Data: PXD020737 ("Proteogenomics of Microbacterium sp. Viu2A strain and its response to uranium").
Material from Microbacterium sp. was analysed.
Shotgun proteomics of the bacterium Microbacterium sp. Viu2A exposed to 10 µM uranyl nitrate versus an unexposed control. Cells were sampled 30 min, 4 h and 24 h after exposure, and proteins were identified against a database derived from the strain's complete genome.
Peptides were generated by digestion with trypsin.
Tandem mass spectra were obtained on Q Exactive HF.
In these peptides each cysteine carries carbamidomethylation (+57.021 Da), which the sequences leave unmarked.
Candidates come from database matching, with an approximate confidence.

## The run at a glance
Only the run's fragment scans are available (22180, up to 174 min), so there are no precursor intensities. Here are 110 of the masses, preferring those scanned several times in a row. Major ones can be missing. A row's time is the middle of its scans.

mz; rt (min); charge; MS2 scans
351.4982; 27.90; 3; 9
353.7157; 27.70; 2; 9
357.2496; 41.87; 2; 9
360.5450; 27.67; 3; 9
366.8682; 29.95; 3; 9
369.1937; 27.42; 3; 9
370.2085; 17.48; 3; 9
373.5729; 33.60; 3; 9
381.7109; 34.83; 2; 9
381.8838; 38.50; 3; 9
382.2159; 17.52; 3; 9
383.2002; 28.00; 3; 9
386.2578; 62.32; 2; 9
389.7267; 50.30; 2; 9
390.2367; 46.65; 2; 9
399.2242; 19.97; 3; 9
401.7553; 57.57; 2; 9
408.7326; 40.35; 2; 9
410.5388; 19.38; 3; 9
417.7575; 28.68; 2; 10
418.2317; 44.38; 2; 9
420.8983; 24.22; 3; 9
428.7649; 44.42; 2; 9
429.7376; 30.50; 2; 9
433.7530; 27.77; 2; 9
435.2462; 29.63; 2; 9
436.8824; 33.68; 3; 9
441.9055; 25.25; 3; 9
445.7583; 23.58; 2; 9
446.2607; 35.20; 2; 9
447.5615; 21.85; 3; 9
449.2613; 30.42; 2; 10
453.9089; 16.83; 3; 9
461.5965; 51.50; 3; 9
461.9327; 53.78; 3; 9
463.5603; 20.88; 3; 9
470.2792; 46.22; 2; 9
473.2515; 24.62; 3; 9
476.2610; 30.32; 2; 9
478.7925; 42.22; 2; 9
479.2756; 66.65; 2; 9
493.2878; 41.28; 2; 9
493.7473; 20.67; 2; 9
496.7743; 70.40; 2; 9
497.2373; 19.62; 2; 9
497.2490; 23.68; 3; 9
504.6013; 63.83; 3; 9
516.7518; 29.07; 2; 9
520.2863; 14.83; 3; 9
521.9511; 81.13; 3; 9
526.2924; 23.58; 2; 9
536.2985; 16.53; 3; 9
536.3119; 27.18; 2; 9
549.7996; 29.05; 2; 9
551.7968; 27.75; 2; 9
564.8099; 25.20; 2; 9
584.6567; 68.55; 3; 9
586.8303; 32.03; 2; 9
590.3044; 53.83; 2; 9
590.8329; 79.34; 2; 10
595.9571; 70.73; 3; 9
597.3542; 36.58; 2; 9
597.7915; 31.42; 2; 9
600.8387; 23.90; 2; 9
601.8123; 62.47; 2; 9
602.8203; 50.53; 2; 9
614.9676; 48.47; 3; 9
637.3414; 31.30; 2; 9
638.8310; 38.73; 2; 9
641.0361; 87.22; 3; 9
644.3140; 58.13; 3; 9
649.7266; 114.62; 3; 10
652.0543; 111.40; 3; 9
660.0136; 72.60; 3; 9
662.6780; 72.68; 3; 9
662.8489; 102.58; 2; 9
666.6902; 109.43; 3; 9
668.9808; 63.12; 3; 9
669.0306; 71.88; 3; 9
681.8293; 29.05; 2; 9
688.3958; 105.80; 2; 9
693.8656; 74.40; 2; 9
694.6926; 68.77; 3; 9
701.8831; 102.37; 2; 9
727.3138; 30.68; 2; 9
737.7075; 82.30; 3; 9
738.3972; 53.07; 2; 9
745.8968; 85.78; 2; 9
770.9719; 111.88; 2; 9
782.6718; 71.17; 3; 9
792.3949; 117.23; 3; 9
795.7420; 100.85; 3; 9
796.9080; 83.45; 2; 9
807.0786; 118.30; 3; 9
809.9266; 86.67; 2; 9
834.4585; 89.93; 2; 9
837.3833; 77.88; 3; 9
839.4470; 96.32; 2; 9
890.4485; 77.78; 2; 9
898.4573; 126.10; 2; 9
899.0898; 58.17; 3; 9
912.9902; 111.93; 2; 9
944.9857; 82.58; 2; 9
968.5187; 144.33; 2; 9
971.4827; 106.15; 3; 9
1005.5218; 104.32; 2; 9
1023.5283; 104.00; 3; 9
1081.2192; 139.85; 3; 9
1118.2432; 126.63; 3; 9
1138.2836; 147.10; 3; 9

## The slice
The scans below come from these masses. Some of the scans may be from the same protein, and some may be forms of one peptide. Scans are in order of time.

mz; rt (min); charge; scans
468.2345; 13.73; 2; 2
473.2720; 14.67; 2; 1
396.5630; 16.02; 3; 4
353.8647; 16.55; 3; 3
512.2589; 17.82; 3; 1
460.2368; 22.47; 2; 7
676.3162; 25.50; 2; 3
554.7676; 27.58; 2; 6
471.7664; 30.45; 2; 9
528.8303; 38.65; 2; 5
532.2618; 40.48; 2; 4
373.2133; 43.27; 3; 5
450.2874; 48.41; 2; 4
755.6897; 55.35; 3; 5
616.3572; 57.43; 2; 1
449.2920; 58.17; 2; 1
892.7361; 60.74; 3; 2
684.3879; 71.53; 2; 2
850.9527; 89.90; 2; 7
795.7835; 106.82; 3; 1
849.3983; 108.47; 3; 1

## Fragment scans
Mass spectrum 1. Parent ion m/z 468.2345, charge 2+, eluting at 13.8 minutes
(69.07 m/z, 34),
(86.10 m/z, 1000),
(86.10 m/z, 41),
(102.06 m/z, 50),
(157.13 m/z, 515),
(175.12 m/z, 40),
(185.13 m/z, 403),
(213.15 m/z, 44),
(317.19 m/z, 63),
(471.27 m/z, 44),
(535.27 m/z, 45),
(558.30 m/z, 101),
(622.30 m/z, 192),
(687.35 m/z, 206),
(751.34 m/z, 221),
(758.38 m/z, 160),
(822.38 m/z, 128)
Ion assignments:
175.12: y(1)
317.19: y(3)
535.27: y(5)
622.30: y(6)
751.34: y(7)
822.38: y(8)
185.13: b(2)
471.27: y(5)-CH4SO
558.30: y(6)-CH4SO
687.35: y(7)-CH4SO
758.38: y(8)-CH4SO
157.13: a(2)
86.10: imm(L/I)
102.06: imm(E)
Proposed sequence: IAESAM(+15.99)AAR
Est. probability: 99%
From: Fructose-bisphosphate aldolase (fbaA, A0AAD3X654, Microbacterium maritypicum)

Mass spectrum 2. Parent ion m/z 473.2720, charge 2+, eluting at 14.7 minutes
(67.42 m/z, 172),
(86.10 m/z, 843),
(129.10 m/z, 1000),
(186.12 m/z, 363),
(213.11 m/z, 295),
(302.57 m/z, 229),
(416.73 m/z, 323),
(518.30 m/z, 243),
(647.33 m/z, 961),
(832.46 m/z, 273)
Ion assignments:
518.30: y(4)
647.33: y(5)
832.46: y(7)
416.73: y(7)²⁺
186.12: GK internal
86.10: imm(L/I)
Proposed sequence: LGKEEITR
Est. probability: 90%
From: DNA-directed RNA polymerase subunit beta (rpoB, A0AAD3X169, Microbacterium maritypicum)

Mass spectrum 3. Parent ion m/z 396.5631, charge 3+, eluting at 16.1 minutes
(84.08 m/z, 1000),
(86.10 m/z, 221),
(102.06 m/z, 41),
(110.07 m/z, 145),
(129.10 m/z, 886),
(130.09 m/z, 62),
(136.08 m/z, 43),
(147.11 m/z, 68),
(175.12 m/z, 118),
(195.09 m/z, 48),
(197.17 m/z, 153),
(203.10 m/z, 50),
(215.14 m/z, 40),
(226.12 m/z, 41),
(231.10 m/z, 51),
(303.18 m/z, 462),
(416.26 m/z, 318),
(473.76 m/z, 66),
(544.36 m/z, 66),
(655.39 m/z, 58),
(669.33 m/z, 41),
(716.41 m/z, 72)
Ion assignments:
175.12: y(1)
303.18: y(3)
416.26: y(4)
544.36: y(5)
716.41: y(7)
473.76: y(9)²⁺
84.08: imm(K-NH3)
86.10: imm(L/I)
102.06: imm(E)
Proposed sequence: KITEGDKLAGR
Est. probability: 99%
From: DNA-directed RNA polymerase subunit beta (rpoB, A0AAD3X169, Microbacterium maritypicum)

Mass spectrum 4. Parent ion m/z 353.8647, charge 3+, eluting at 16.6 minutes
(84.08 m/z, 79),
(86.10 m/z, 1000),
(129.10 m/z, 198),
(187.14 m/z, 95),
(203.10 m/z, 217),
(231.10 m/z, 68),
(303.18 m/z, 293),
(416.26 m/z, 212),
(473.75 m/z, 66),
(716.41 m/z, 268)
Relative to scan 3, this peptide measures about 128.10 Da lighter. Shared peaks include scan 3's y(3), y(4), y(7) and y(9)²⁺.
Ion assignments:
303.18: y(3)
416.26: y(4)
716.41: y(7)
473.75: y(9)²⁺
187.14: a(2)
203.10: TE-CO internal
231.10: TE internal
84.08: imm(K-NH3)
86.10: imm(L/I)
Proposed sequence: ITEGDKLAGR
Est. probability: 90%
From: DNA-directed RNA polymerase subunit beta (rpoB, A0AAD3X169, Microbacterium maritypicum)

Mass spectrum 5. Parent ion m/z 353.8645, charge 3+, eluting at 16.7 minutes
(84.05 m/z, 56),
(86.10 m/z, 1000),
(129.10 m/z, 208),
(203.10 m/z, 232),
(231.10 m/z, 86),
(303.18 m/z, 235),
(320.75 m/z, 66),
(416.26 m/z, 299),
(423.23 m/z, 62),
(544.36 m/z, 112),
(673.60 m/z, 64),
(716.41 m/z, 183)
The same precursor as scan 4 and at about the same time. Shared peaks include that scan's y(3), y(4) and y(7).
Ion assignments:
303.18: y(3)
416.26: y(4)
544.36: y(5)
716.41: y(7)
423.23: y(8)²⁺
203.10: TE-CO internal
231.10: TE internal
84.05: imm(E-H2O)
86.10: imm(L/I)
Proposed sequence: ITEGDKLAGR
Est. probability: 99%
From: DNA-directed RNA polymerase subunit beta (rpoB, A0AAD3X169, Microbacterium maritypicum)

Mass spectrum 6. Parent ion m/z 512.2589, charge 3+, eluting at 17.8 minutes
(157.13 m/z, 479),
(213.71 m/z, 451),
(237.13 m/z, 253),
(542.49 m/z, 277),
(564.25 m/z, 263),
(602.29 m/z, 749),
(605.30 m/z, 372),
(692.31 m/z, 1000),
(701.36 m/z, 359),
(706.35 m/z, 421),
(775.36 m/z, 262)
Ion assignments:
605.30: y(6)
706.35: y(7)
237.13: b(2)
602.29: b(5)
701.36: b(6)
Proposed sequence: VHTTYVQTGSQTGR
Est. probability: 90%
From: DNA polymerase I (polA, A0A4Y4B5C0, Microbacterium maritypicum)

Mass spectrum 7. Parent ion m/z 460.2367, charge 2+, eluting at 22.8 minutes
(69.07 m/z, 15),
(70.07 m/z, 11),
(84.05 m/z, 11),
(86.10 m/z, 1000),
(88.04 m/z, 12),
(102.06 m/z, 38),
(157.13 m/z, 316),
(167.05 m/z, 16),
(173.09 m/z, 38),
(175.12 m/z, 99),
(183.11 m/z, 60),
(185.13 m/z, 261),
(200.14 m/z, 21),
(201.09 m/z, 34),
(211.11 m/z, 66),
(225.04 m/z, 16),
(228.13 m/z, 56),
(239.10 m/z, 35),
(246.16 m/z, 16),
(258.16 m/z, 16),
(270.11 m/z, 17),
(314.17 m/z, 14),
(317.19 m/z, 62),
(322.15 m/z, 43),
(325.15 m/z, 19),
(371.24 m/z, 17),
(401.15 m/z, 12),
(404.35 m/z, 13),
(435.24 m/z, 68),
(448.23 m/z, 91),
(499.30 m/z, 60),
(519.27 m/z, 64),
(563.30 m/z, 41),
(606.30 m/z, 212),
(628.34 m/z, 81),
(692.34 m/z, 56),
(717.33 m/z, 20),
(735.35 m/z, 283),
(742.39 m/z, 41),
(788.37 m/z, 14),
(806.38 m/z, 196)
Against scan 1, this peptide measures about 16.00 Da lighter. Recurring here: scan 1's b(2), y(1) and y(3). Moved by the same mass: scan 1's y(5) to 519.27, y(6) to 606.30, y(7) to 735.35, y(8) to 806.38.
Ion assignments:
175.12: y(1)
246.16: y(2)
317.19: y(3)
448.23: y(4)
519.27: y(5)
606.30: y(6)
735.35: y(7)
806.38: y(8)
185.13: b(2)
314.17: b(3)
717.33: y(7)-H2O
788.37: y(8)-H2O
157.13: a(2)
173.09: AE-CO internal
201.09: AE internal
84.05: imm(E-H2O)
86.10: imm(L/I)
102.06: imm(E)
Proposed sequence: IAESAMAAR
Est. probability: 99%
From: Fructose-bisphosphate aldolase (fbaA, A0AAD3X654, Microbacterium maritypicum)

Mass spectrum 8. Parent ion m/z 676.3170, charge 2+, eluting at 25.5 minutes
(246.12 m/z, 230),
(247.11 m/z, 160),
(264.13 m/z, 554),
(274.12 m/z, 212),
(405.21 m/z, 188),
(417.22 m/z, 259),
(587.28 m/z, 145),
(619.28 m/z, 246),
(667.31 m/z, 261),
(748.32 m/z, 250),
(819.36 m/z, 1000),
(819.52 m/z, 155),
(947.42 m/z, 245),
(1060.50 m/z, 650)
Ion assignments:
417.22: y(3)
619.28: y(5)
748.32: y(6)
819.36: y(7)
947.42: y(8)
1060.50: y(9)
405.21: b(3)
274.12: b(2)-H2O
587.28: b(5)-NH3
264.13: a(2)
667.31: prec-H2O²⁺
Proposed sequence: QYLQAESDNQR
Est. probability: 99%
From: UvrABC system protein A (uvrA, A0AAD4A0N0, Microbacterium maritypicum)

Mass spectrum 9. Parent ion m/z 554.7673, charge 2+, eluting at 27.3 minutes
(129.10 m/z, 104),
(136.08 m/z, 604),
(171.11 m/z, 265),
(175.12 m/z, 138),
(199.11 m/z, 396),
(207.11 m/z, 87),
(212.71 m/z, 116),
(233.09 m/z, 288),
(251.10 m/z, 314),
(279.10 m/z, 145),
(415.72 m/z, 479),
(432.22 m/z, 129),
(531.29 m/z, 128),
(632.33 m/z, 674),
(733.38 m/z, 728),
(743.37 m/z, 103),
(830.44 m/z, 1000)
Ion assignments:
175.12: y(1)
432.22: y(3)
531.29: y(4)
632.33: y(5)
733.38: y(6)
830.44: y(7)
415.72: y(7)²⁺
279.10: b(2)
251.10: a(2)
171.11: PT-CO internal
199.11: PT internal
136.08: imm(Y)
Proposed sequence: YDPTTVQER
Est. probability: 99%
From: a variant or close relative of DNA polymerase I (polA, A0A4Y4B5C0, Microbacterium maritypicum)

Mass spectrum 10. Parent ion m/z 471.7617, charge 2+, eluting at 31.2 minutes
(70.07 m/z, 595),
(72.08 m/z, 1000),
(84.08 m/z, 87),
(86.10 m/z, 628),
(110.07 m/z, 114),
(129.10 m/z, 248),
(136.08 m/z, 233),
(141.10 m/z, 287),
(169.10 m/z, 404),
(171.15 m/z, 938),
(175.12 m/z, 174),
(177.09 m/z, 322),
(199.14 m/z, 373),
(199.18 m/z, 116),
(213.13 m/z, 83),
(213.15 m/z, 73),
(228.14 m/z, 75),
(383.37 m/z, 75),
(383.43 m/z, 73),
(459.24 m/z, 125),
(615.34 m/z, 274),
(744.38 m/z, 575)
Ion assignments:
175.12: y(1)
459.24: y(3)
615.34: y(5)
744.38: y(6)
199.14: b(2)
171.15: a(2)
72.08: imm(V)
110.07: imm(H)
Proposed sequence: VVEGVFHR
Est. probability: 99%
From: Xaa-Pro aminopeptidase (F6W70_05575, A0AAD3ZZT5, Microbacterium maritypicum)

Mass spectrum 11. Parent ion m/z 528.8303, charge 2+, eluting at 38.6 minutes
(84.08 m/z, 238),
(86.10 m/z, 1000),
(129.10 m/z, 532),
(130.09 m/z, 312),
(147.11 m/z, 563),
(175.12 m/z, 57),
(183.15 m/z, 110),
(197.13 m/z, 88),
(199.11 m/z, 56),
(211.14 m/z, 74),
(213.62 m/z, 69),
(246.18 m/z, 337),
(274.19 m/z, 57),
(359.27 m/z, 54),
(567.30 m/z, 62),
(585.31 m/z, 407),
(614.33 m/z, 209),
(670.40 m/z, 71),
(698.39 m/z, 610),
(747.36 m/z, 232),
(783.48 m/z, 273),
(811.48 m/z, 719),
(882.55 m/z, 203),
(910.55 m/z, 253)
Ion assignments:
147.11: y(1)
246.18: y(2)
359.27: y(3)
585.31: b(6)
698.39: b(7)
811.48: b(8)
910.55: b(9)
129.10: y(1)-H2O
130.09: y(1)-NH3
882.55: y(9)-H2O
567.30: b(6)-H2O
670.40: a(7)
783.48: a(8)
84.08: imm(K-NH3)
86.10: imm(L/I)
Proposed sequence: RGVANSLLVK
Est. probability: 90%
From: Phosphopyruvate hydratase (eno, A0ACD4B373, Microbacterium maritypicum)

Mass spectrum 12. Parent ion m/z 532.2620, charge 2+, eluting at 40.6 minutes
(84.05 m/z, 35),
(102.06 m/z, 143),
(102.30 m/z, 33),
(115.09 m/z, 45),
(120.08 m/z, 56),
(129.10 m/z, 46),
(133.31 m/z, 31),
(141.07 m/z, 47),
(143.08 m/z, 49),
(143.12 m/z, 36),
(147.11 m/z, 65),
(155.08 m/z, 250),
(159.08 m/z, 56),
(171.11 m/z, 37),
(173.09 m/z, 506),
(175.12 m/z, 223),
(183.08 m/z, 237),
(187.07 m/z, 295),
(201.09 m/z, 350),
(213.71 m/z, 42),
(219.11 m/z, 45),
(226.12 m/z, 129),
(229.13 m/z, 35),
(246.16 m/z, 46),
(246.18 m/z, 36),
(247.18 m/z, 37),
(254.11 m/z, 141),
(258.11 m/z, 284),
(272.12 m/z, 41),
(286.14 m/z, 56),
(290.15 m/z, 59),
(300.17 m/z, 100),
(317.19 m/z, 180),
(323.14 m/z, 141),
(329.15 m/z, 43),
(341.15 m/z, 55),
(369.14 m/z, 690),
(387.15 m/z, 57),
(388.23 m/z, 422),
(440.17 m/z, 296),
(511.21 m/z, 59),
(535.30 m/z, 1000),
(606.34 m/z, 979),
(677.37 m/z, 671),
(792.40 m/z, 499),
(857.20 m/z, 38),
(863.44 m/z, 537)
Ion assignments:
175.12: y(1)
246.16: y(2)
317.19: y(3)
388.23: y(4)
535.30: y(5)
606.34: y(6)
677.37: y(7)
792.40: y(8)
863.44: y(9)
201.09: b(2)
272.12: b(3)
387.15: b(4)
229.13: y(2)-NH3
300.17: y(3)-NH3
183.08: b(2)-H2O
254.11: b(3)-H2O
369.14: b(4)-H2O
440.17: b(5)-H2O
511.21: b(6)-H2O
102.06: a(1)
173.09: a(2)
115.09: AA-CO internal
143.08: AA internal
159.08: AD-CO internal
187.07: AD internal
219.11: AF internal
258.11: AAD internal
290.15: AAF internal
329.15: AADA internal
84.05: imm(E-H2O)
120.08: imm(F)
Proposed sequence: EAADAAFAAAR
Est. probability: 99%
From: Xaa-Pro aminopeptidase (F6W70_05575, A0AAD3ZZT5, Microbacterium maritypicum)

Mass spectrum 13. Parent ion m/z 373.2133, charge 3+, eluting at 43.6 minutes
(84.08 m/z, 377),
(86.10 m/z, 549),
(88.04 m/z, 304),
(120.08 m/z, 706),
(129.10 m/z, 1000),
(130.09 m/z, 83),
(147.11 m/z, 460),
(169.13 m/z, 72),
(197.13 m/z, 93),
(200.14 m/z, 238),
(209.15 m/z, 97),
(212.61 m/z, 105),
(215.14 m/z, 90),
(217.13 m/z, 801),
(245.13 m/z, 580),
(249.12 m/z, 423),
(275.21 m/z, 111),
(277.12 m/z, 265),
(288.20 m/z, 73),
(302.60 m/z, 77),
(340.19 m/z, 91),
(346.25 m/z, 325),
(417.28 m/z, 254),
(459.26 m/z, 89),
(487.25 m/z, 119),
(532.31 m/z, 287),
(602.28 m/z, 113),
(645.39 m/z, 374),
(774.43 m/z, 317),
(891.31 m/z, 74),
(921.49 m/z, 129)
Ion assignments:
147.11: y(1)
275.21: y(2)
346.25: y(3)
417.28: y(4)
209.15: y(4)²⁺
532.31: y(5)
645.39: y(6)
774.43: y(7)
340.19: y(9)³⁺
197.13: b(2)
129.10: y(1)-H2O
130.09: y(1)-NH3
169.13: a(2)
200.14: AK internal
217.13: PF-CO internal
245.13: PF internal
249.12: FE-CO internal
277.12: FE internal
487.25: PFEI internal
602.28: PFEID internal
84.08: imm(K-NH3)
86.10: imm(L/I)
88.04: imm(D)
120.08: imm(F)
Proposed sequence: VPFEIDAAKK
Est. probability: 99%
From: Small ribosomal subunit protein bS16 (rpsP, A0A4Y4B6K9, Microbacterium maritypicum)

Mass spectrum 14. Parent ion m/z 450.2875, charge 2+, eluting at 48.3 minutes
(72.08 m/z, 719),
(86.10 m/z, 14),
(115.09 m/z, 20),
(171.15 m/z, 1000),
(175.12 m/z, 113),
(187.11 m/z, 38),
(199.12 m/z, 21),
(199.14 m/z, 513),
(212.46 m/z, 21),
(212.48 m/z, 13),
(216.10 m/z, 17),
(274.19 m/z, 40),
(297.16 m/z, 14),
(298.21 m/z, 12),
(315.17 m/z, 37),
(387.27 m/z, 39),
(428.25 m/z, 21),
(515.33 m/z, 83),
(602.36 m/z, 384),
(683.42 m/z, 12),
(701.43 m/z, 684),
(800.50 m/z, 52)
Ion assignments:
175.12: y(1)
274.19: y(2)
387.27: y(3)
515.33: y(4)
602.36: y(5)
701.43: y(6)
800.50: y(7)
199.14: b(2)
298.21: b(3)
683.42: y(6)-H2O
171.15: a(2)
187.11: VS internal
216.10: SQ internal
297.16: VSQ-H2O internal
315.17: VSQ internal
428.25: VSQL internal
72.08: imm(V)
86.10: imm(L/I)
Proposed sequence: VVVSQLVR
Est. probability: 99%
From: DNA-directed RNA polymerase subunit beta (rpoB, A0AAD3X169, Microbacterium maritypicum)

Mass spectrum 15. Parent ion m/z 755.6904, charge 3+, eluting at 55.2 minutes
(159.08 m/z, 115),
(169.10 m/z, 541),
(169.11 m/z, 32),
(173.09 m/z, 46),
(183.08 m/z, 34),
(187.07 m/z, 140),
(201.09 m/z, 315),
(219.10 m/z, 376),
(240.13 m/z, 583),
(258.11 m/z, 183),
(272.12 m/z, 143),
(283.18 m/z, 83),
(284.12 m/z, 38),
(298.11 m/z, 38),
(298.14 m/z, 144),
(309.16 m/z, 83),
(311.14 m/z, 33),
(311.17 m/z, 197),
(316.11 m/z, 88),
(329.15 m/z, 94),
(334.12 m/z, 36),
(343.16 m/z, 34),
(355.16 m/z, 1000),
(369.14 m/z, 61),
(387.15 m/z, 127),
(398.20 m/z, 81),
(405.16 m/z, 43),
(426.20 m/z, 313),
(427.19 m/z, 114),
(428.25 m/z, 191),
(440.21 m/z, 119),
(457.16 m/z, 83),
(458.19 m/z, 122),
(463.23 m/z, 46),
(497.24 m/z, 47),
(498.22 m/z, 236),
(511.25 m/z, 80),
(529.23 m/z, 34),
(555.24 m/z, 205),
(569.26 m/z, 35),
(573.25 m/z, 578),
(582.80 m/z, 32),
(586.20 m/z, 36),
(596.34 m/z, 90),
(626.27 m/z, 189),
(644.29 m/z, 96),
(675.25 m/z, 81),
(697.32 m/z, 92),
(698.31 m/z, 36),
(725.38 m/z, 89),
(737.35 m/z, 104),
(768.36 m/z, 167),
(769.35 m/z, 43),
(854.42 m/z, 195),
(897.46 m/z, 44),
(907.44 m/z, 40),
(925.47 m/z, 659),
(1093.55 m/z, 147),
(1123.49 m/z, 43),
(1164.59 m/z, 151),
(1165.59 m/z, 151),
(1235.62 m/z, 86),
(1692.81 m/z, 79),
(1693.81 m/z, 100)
Ion assignments:
219.10: y(2)
334.12: y(3)
405.16: y(4)
573.25: y(6)
644.29: y(7)
428.25: b(4)
596.34: b(6)
725.38: b(7)
854.42: b(8)
925.47: b(9)
463.23: b(9)²⁺
1093.55: b(11)
1164.59: b(12)
582.80: b(12)²⁺
1235.62: b(13)
1692.81: b(18)
201.09: y(2)-H2O
316.11: y(3)-H2O
387.15: y(4)-H2O
458.19: y(5)-H2O
555.24: y(6)-H2O
626.27: y(7)-H2O
697.32: y(8)-H2O
907.44: b(9)-H2O
159.08: AD-CO internal
169.10: AP internal
187.07: AD internal
240.13: APA internal
258.11: ADA internal
272.12: AAE internal
298.14: EAP internal
311.17: APAA internal
329.15: ADAA internal
343.16: AAAE internal
355.16: DAAP internal
426.20: PAADA internal
440.21: PAAAE internal
498.22: PAEEA internal
511.25: PAAAEA internal
1165.59: b(12)+i
1693.81: b(18)+i
Proposed sequence: KVEAPAEEAPAAAEADAAPAADAE
Est. probability: 99%
From: Small ribosomal subunit protein bS16 (rpsP, A0A4Y4B6K9, Microbacterium maritypicum)

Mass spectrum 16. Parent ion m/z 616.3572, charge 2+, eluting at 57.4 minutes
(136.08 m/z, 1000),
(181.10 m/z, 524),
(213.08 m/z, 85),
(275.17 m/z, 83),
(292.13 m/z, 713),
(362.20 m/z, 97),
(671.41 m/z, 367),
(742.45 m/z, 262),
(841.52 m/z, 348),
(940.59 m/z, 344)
Ion assignments:
275.17: y(2)
362.20: y(3)
671.41: y(6)
742.45: y(7)
841.52: y(8)
940.59: y(9)
292.13: b(2)
136.08: imm(Y)
Proposed sequence: YQVVAPIVSQK
Est. probability: 99%
From: UvrABC system protein A (uvrA, A0AAD4A0N0, Microbacterium maritypicum)

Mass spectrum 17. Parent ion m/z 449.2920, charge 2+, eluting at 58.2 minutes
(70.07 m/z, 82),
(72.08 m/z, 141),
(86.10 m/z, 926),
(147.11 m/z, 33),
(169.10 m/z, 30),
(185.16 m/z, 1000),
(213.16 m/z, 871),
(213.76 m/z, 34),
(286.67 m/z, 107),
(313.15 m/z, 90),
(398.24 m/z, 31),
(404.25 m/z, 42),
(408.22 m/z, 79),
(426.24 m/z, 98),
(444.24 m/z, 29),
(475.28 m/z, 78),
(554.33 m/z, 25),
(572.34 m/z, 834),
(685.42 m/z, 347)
Ion assignments:
147.11: y(1)
404.25: y(4)
572.34: y(6)
286.67: y(6)²⁺
685.42: y(7)
213.16: b(2)
554.33: y(6)-H2O
185.16: a(2)
169.10: PA internal
313.15: PAGS internal
426.24: PAGSL internal
70.07: imm(P)
72.08: imm(V)
86.10: imm(L/I)
Proposed sequence: LVIPAGSLK
Est. probability: 99%
From: Xaa-Pro aminopeptidase (F6W70_05575, A0AAD3ZZT5, Microbacterium maritypicum)

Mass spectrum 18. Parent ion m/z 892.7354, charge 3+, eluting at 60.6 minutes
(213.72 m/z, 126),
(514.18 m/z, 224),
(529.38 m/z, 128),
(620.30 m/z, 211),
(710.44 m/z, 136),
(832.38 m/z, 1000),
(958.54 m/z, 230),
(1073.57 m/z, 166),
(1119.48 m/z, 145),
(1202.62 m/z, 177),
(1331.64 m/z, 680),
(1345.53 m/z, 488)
Ion assignments:
620.30: y(6)
832.38: y(8)
1345.53: y(13)
958.54: b(8)
1073.57: b(9)
1202.62: b(10)
1331.64: b(11)
514.18: PEGDD internal
Proposed sequence: TIDRPVLYDEEPEGDDPDSEATGR
Est. probability: 90%
From: Amino acid transporter (MLI01_03140, A0A4Y4B3H6, Microbacterium maritypicum)

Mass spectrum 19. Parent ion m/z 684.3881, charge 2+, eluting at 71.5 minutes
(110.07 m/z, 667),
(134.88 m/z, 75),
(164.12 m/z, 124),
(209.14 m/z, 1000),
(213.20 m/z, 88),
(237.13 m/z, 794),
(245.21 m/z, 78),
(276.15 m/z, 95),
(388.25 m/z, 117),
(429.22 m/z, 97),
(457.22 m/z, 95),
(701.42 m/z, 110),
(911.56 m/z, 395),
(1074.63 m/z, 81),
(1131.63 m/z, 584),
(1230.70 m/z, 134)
Ion assignments:
388.25: y(4)
701.42: y(7)
911.56: y(9)
1074.63: y(10)
1131.63: y(11)
1230.70: y(12)
237.13: b(2)
457.22: b(4)
276.15: b(3)-H2O
209.14: a(2)
429.22: a(4)
110.07: imm(H)
Proposed sequence: HVGYPIALEGALK
Est. probability: 99%
From: Glutamine--fructose-6-phosphate aminotransferase [isomerizing] (glmS, A0AAD3ZYG9, Microbacterium maritypicum)

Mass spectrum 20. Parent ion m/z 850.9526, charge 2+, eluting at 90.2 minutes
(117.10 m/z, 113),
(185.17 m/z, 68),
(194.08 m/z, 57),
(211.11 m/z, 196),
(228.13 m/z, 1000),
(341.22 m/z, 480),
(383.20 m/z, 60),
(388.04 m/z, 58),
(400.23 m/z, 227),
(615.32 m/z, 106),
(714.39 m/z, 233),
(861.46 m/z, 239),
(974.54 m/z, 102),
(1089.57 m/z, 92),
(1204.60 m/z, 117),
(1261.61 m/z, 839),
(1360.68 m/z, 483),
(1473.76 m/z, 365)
Ion assignments:
400.23: y(3)
615.32: y(5)
714.39: y(6)
861.46: y(7)
974.54: y(8)
1089.57: y(9)
1204.60: y(10)
1261.61: y(11)
1360.68: y(12)
1473.76: y(13)
228.13: b(2)
341.22: b(3)
383.20: y(3)-NH3
211.11: b(2)-NH3
Proposed sequence: VQLVGDDLFVTNPQR
Est. probability: 99%
From: Phosphopyruvate hydratase (eno, A0ACD4B373, Microbacterium maritypicum)

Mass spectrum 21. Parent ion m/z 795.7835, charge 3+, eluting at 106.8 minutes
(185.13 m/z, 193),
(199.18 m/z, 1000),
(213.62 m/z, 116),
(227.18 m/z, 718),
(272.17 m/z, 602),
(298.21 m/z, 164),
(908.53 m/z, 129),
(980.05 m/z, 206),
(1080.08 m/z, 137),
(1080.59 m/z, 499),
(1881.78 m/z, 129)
Ion assignments:
272.17: y(2)
980.05: y(19)²⁺
1080.08: y(21)²⁺
227.18: b(2)
298.21: b(3)
199.18: a(2)
185.13: LA internal
Proposed sequence: LLAEGSTGSATTLIITSLVREPR
Est. probability: 60%
From: ATP synthase subunit delta (atpH, A0AAD3ZZS2, Microbacterium maritypicum), if the peptide is right

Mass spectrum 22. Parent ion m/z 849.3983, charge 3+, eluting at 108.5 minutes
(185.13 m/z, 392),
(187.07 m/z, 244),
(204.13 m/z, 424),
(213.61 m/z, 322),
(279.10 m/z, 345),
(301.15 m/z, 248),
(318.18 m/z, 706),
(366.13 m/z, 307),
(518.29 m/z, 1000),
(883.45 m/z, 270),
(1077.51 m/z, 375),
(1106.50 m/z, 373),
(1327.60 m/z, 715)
Ion assignments:
204.13: y(2)
318.18: y(3)
518.29: y(5)
1077.51: y(10)
1327.60: y(12)
279.10: b(2)
366.13: b(3)
1106.50: b(11)
301.15: y(3)-NH3
187.07: DA internal
Proposed sequence: YDSVGGVLDAEISYDEDSITVNGK
Est. probability: 90%
From: Type I glyceraldehyde-3-phosphate dehydrogenase (gap, A0ACD4B9X8, Microbacterium maritypicum)

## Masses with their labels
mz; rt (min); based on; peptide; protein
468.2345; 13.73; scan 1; IAESAM(+15.99)AAR; fbaA
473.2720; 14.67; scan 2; LGKEEITR; rpoB
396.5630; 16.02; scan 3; KITEGDKLAGR; rpoB
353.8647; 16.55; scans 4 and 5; ITEGDKLAGR; rpoB
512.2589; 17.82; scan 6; VHTTYVQTGSQTGR; polA
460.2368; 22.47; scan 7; IAESAMAAR; fbaA
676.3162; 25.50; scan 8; QYLQAESDNQR; uvrA
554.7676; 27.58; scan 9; YDPTTVQER; a variant or close relative of polA
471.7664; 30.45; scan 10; VVEGVFHR; Xaa-Pro aminopeptidase (A0AAD3ZZT5)
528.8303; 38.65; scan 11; RGVANSLLVK; eno
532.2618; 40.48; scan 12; EAADAAFAAAR; Xaa-Pro aminopeptidase (A0AAD3ZZT5)
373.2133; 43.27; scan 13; VPFEIDAAKK; rpsP
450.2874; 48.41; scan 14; VVVSQLVR; rpoB
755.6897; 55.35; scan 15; KVEAPAEEAPAAAEADAAPAADAE; rpsP
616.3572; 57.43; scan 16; YQVVAPIVSQK; uvrA
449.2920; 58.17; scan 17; LVIPAGSLK; Xaa-Pro aminopeptidase (A0AAD3ZZT5)
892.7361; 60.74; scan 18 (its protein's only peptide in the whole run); TIDRPVLYDEEPEGDDPDSEATGR; Amino acid transporter (A0A4Y4B3H6) (rests on one peptide)
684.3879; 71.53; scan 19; HVGYPIALEGALK; glmS
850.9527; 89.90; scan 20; VQLVGDDLFVTNPQR; eno
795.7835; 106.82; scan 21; LLAEGSTGSATTLIITSLVREPR (uncertain); atpH, if the peptide is right
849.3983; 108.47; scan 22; YDSVGGVLDAEISYDEDSITVNGK; gap

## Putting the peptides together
- Scans 2, 3, 4, 5 and 14: 4 peptides of DNA-directed RNA polymerase subunit beta (rpoB, A0AAD3X169, Microbacterium maritypicum). These scans cover residues 162-169, 756-763 and 871-881 of its 1167 residues.
- Scans 6 and 9: 2 peptides of DNA polymerase I (polA, A0A4Y4B5C0, Microbacterium maritypicum) or of its close relatives.
- Scans 8 and 16: 2 peptides of UvrABC system protein A (uvrA, A0AAD4A0N0, Microbacterium maritypicum). These scans cover residues 156-166 and 397-407 of its 962 residues.
- Scans 10, 12 and 17: 3 peptides of Xaa-Pro aminopeptidase (F6W70_05575, A0AAD3ZZT5, Microbacterium maritypicum). These scans cover residues 74-82, 238-245 and 323-333 of its 473 residues.
- Scans 11 and 20: 2 peptides of Phosphopyruvate hydratase (eno, A0ACD4B373, Microbacterium maritypicum). These scans cover residues 305-319 and 326-335 of its 426 residues.
- Scans 13 and 15: 2 peptides of Small ribosomal subunit protein bS16 (rpsP, A0A4Y4B6K9, Microbacterium maritypicum). These scans cover residues 100-109 and 119-142 of its 142 residues.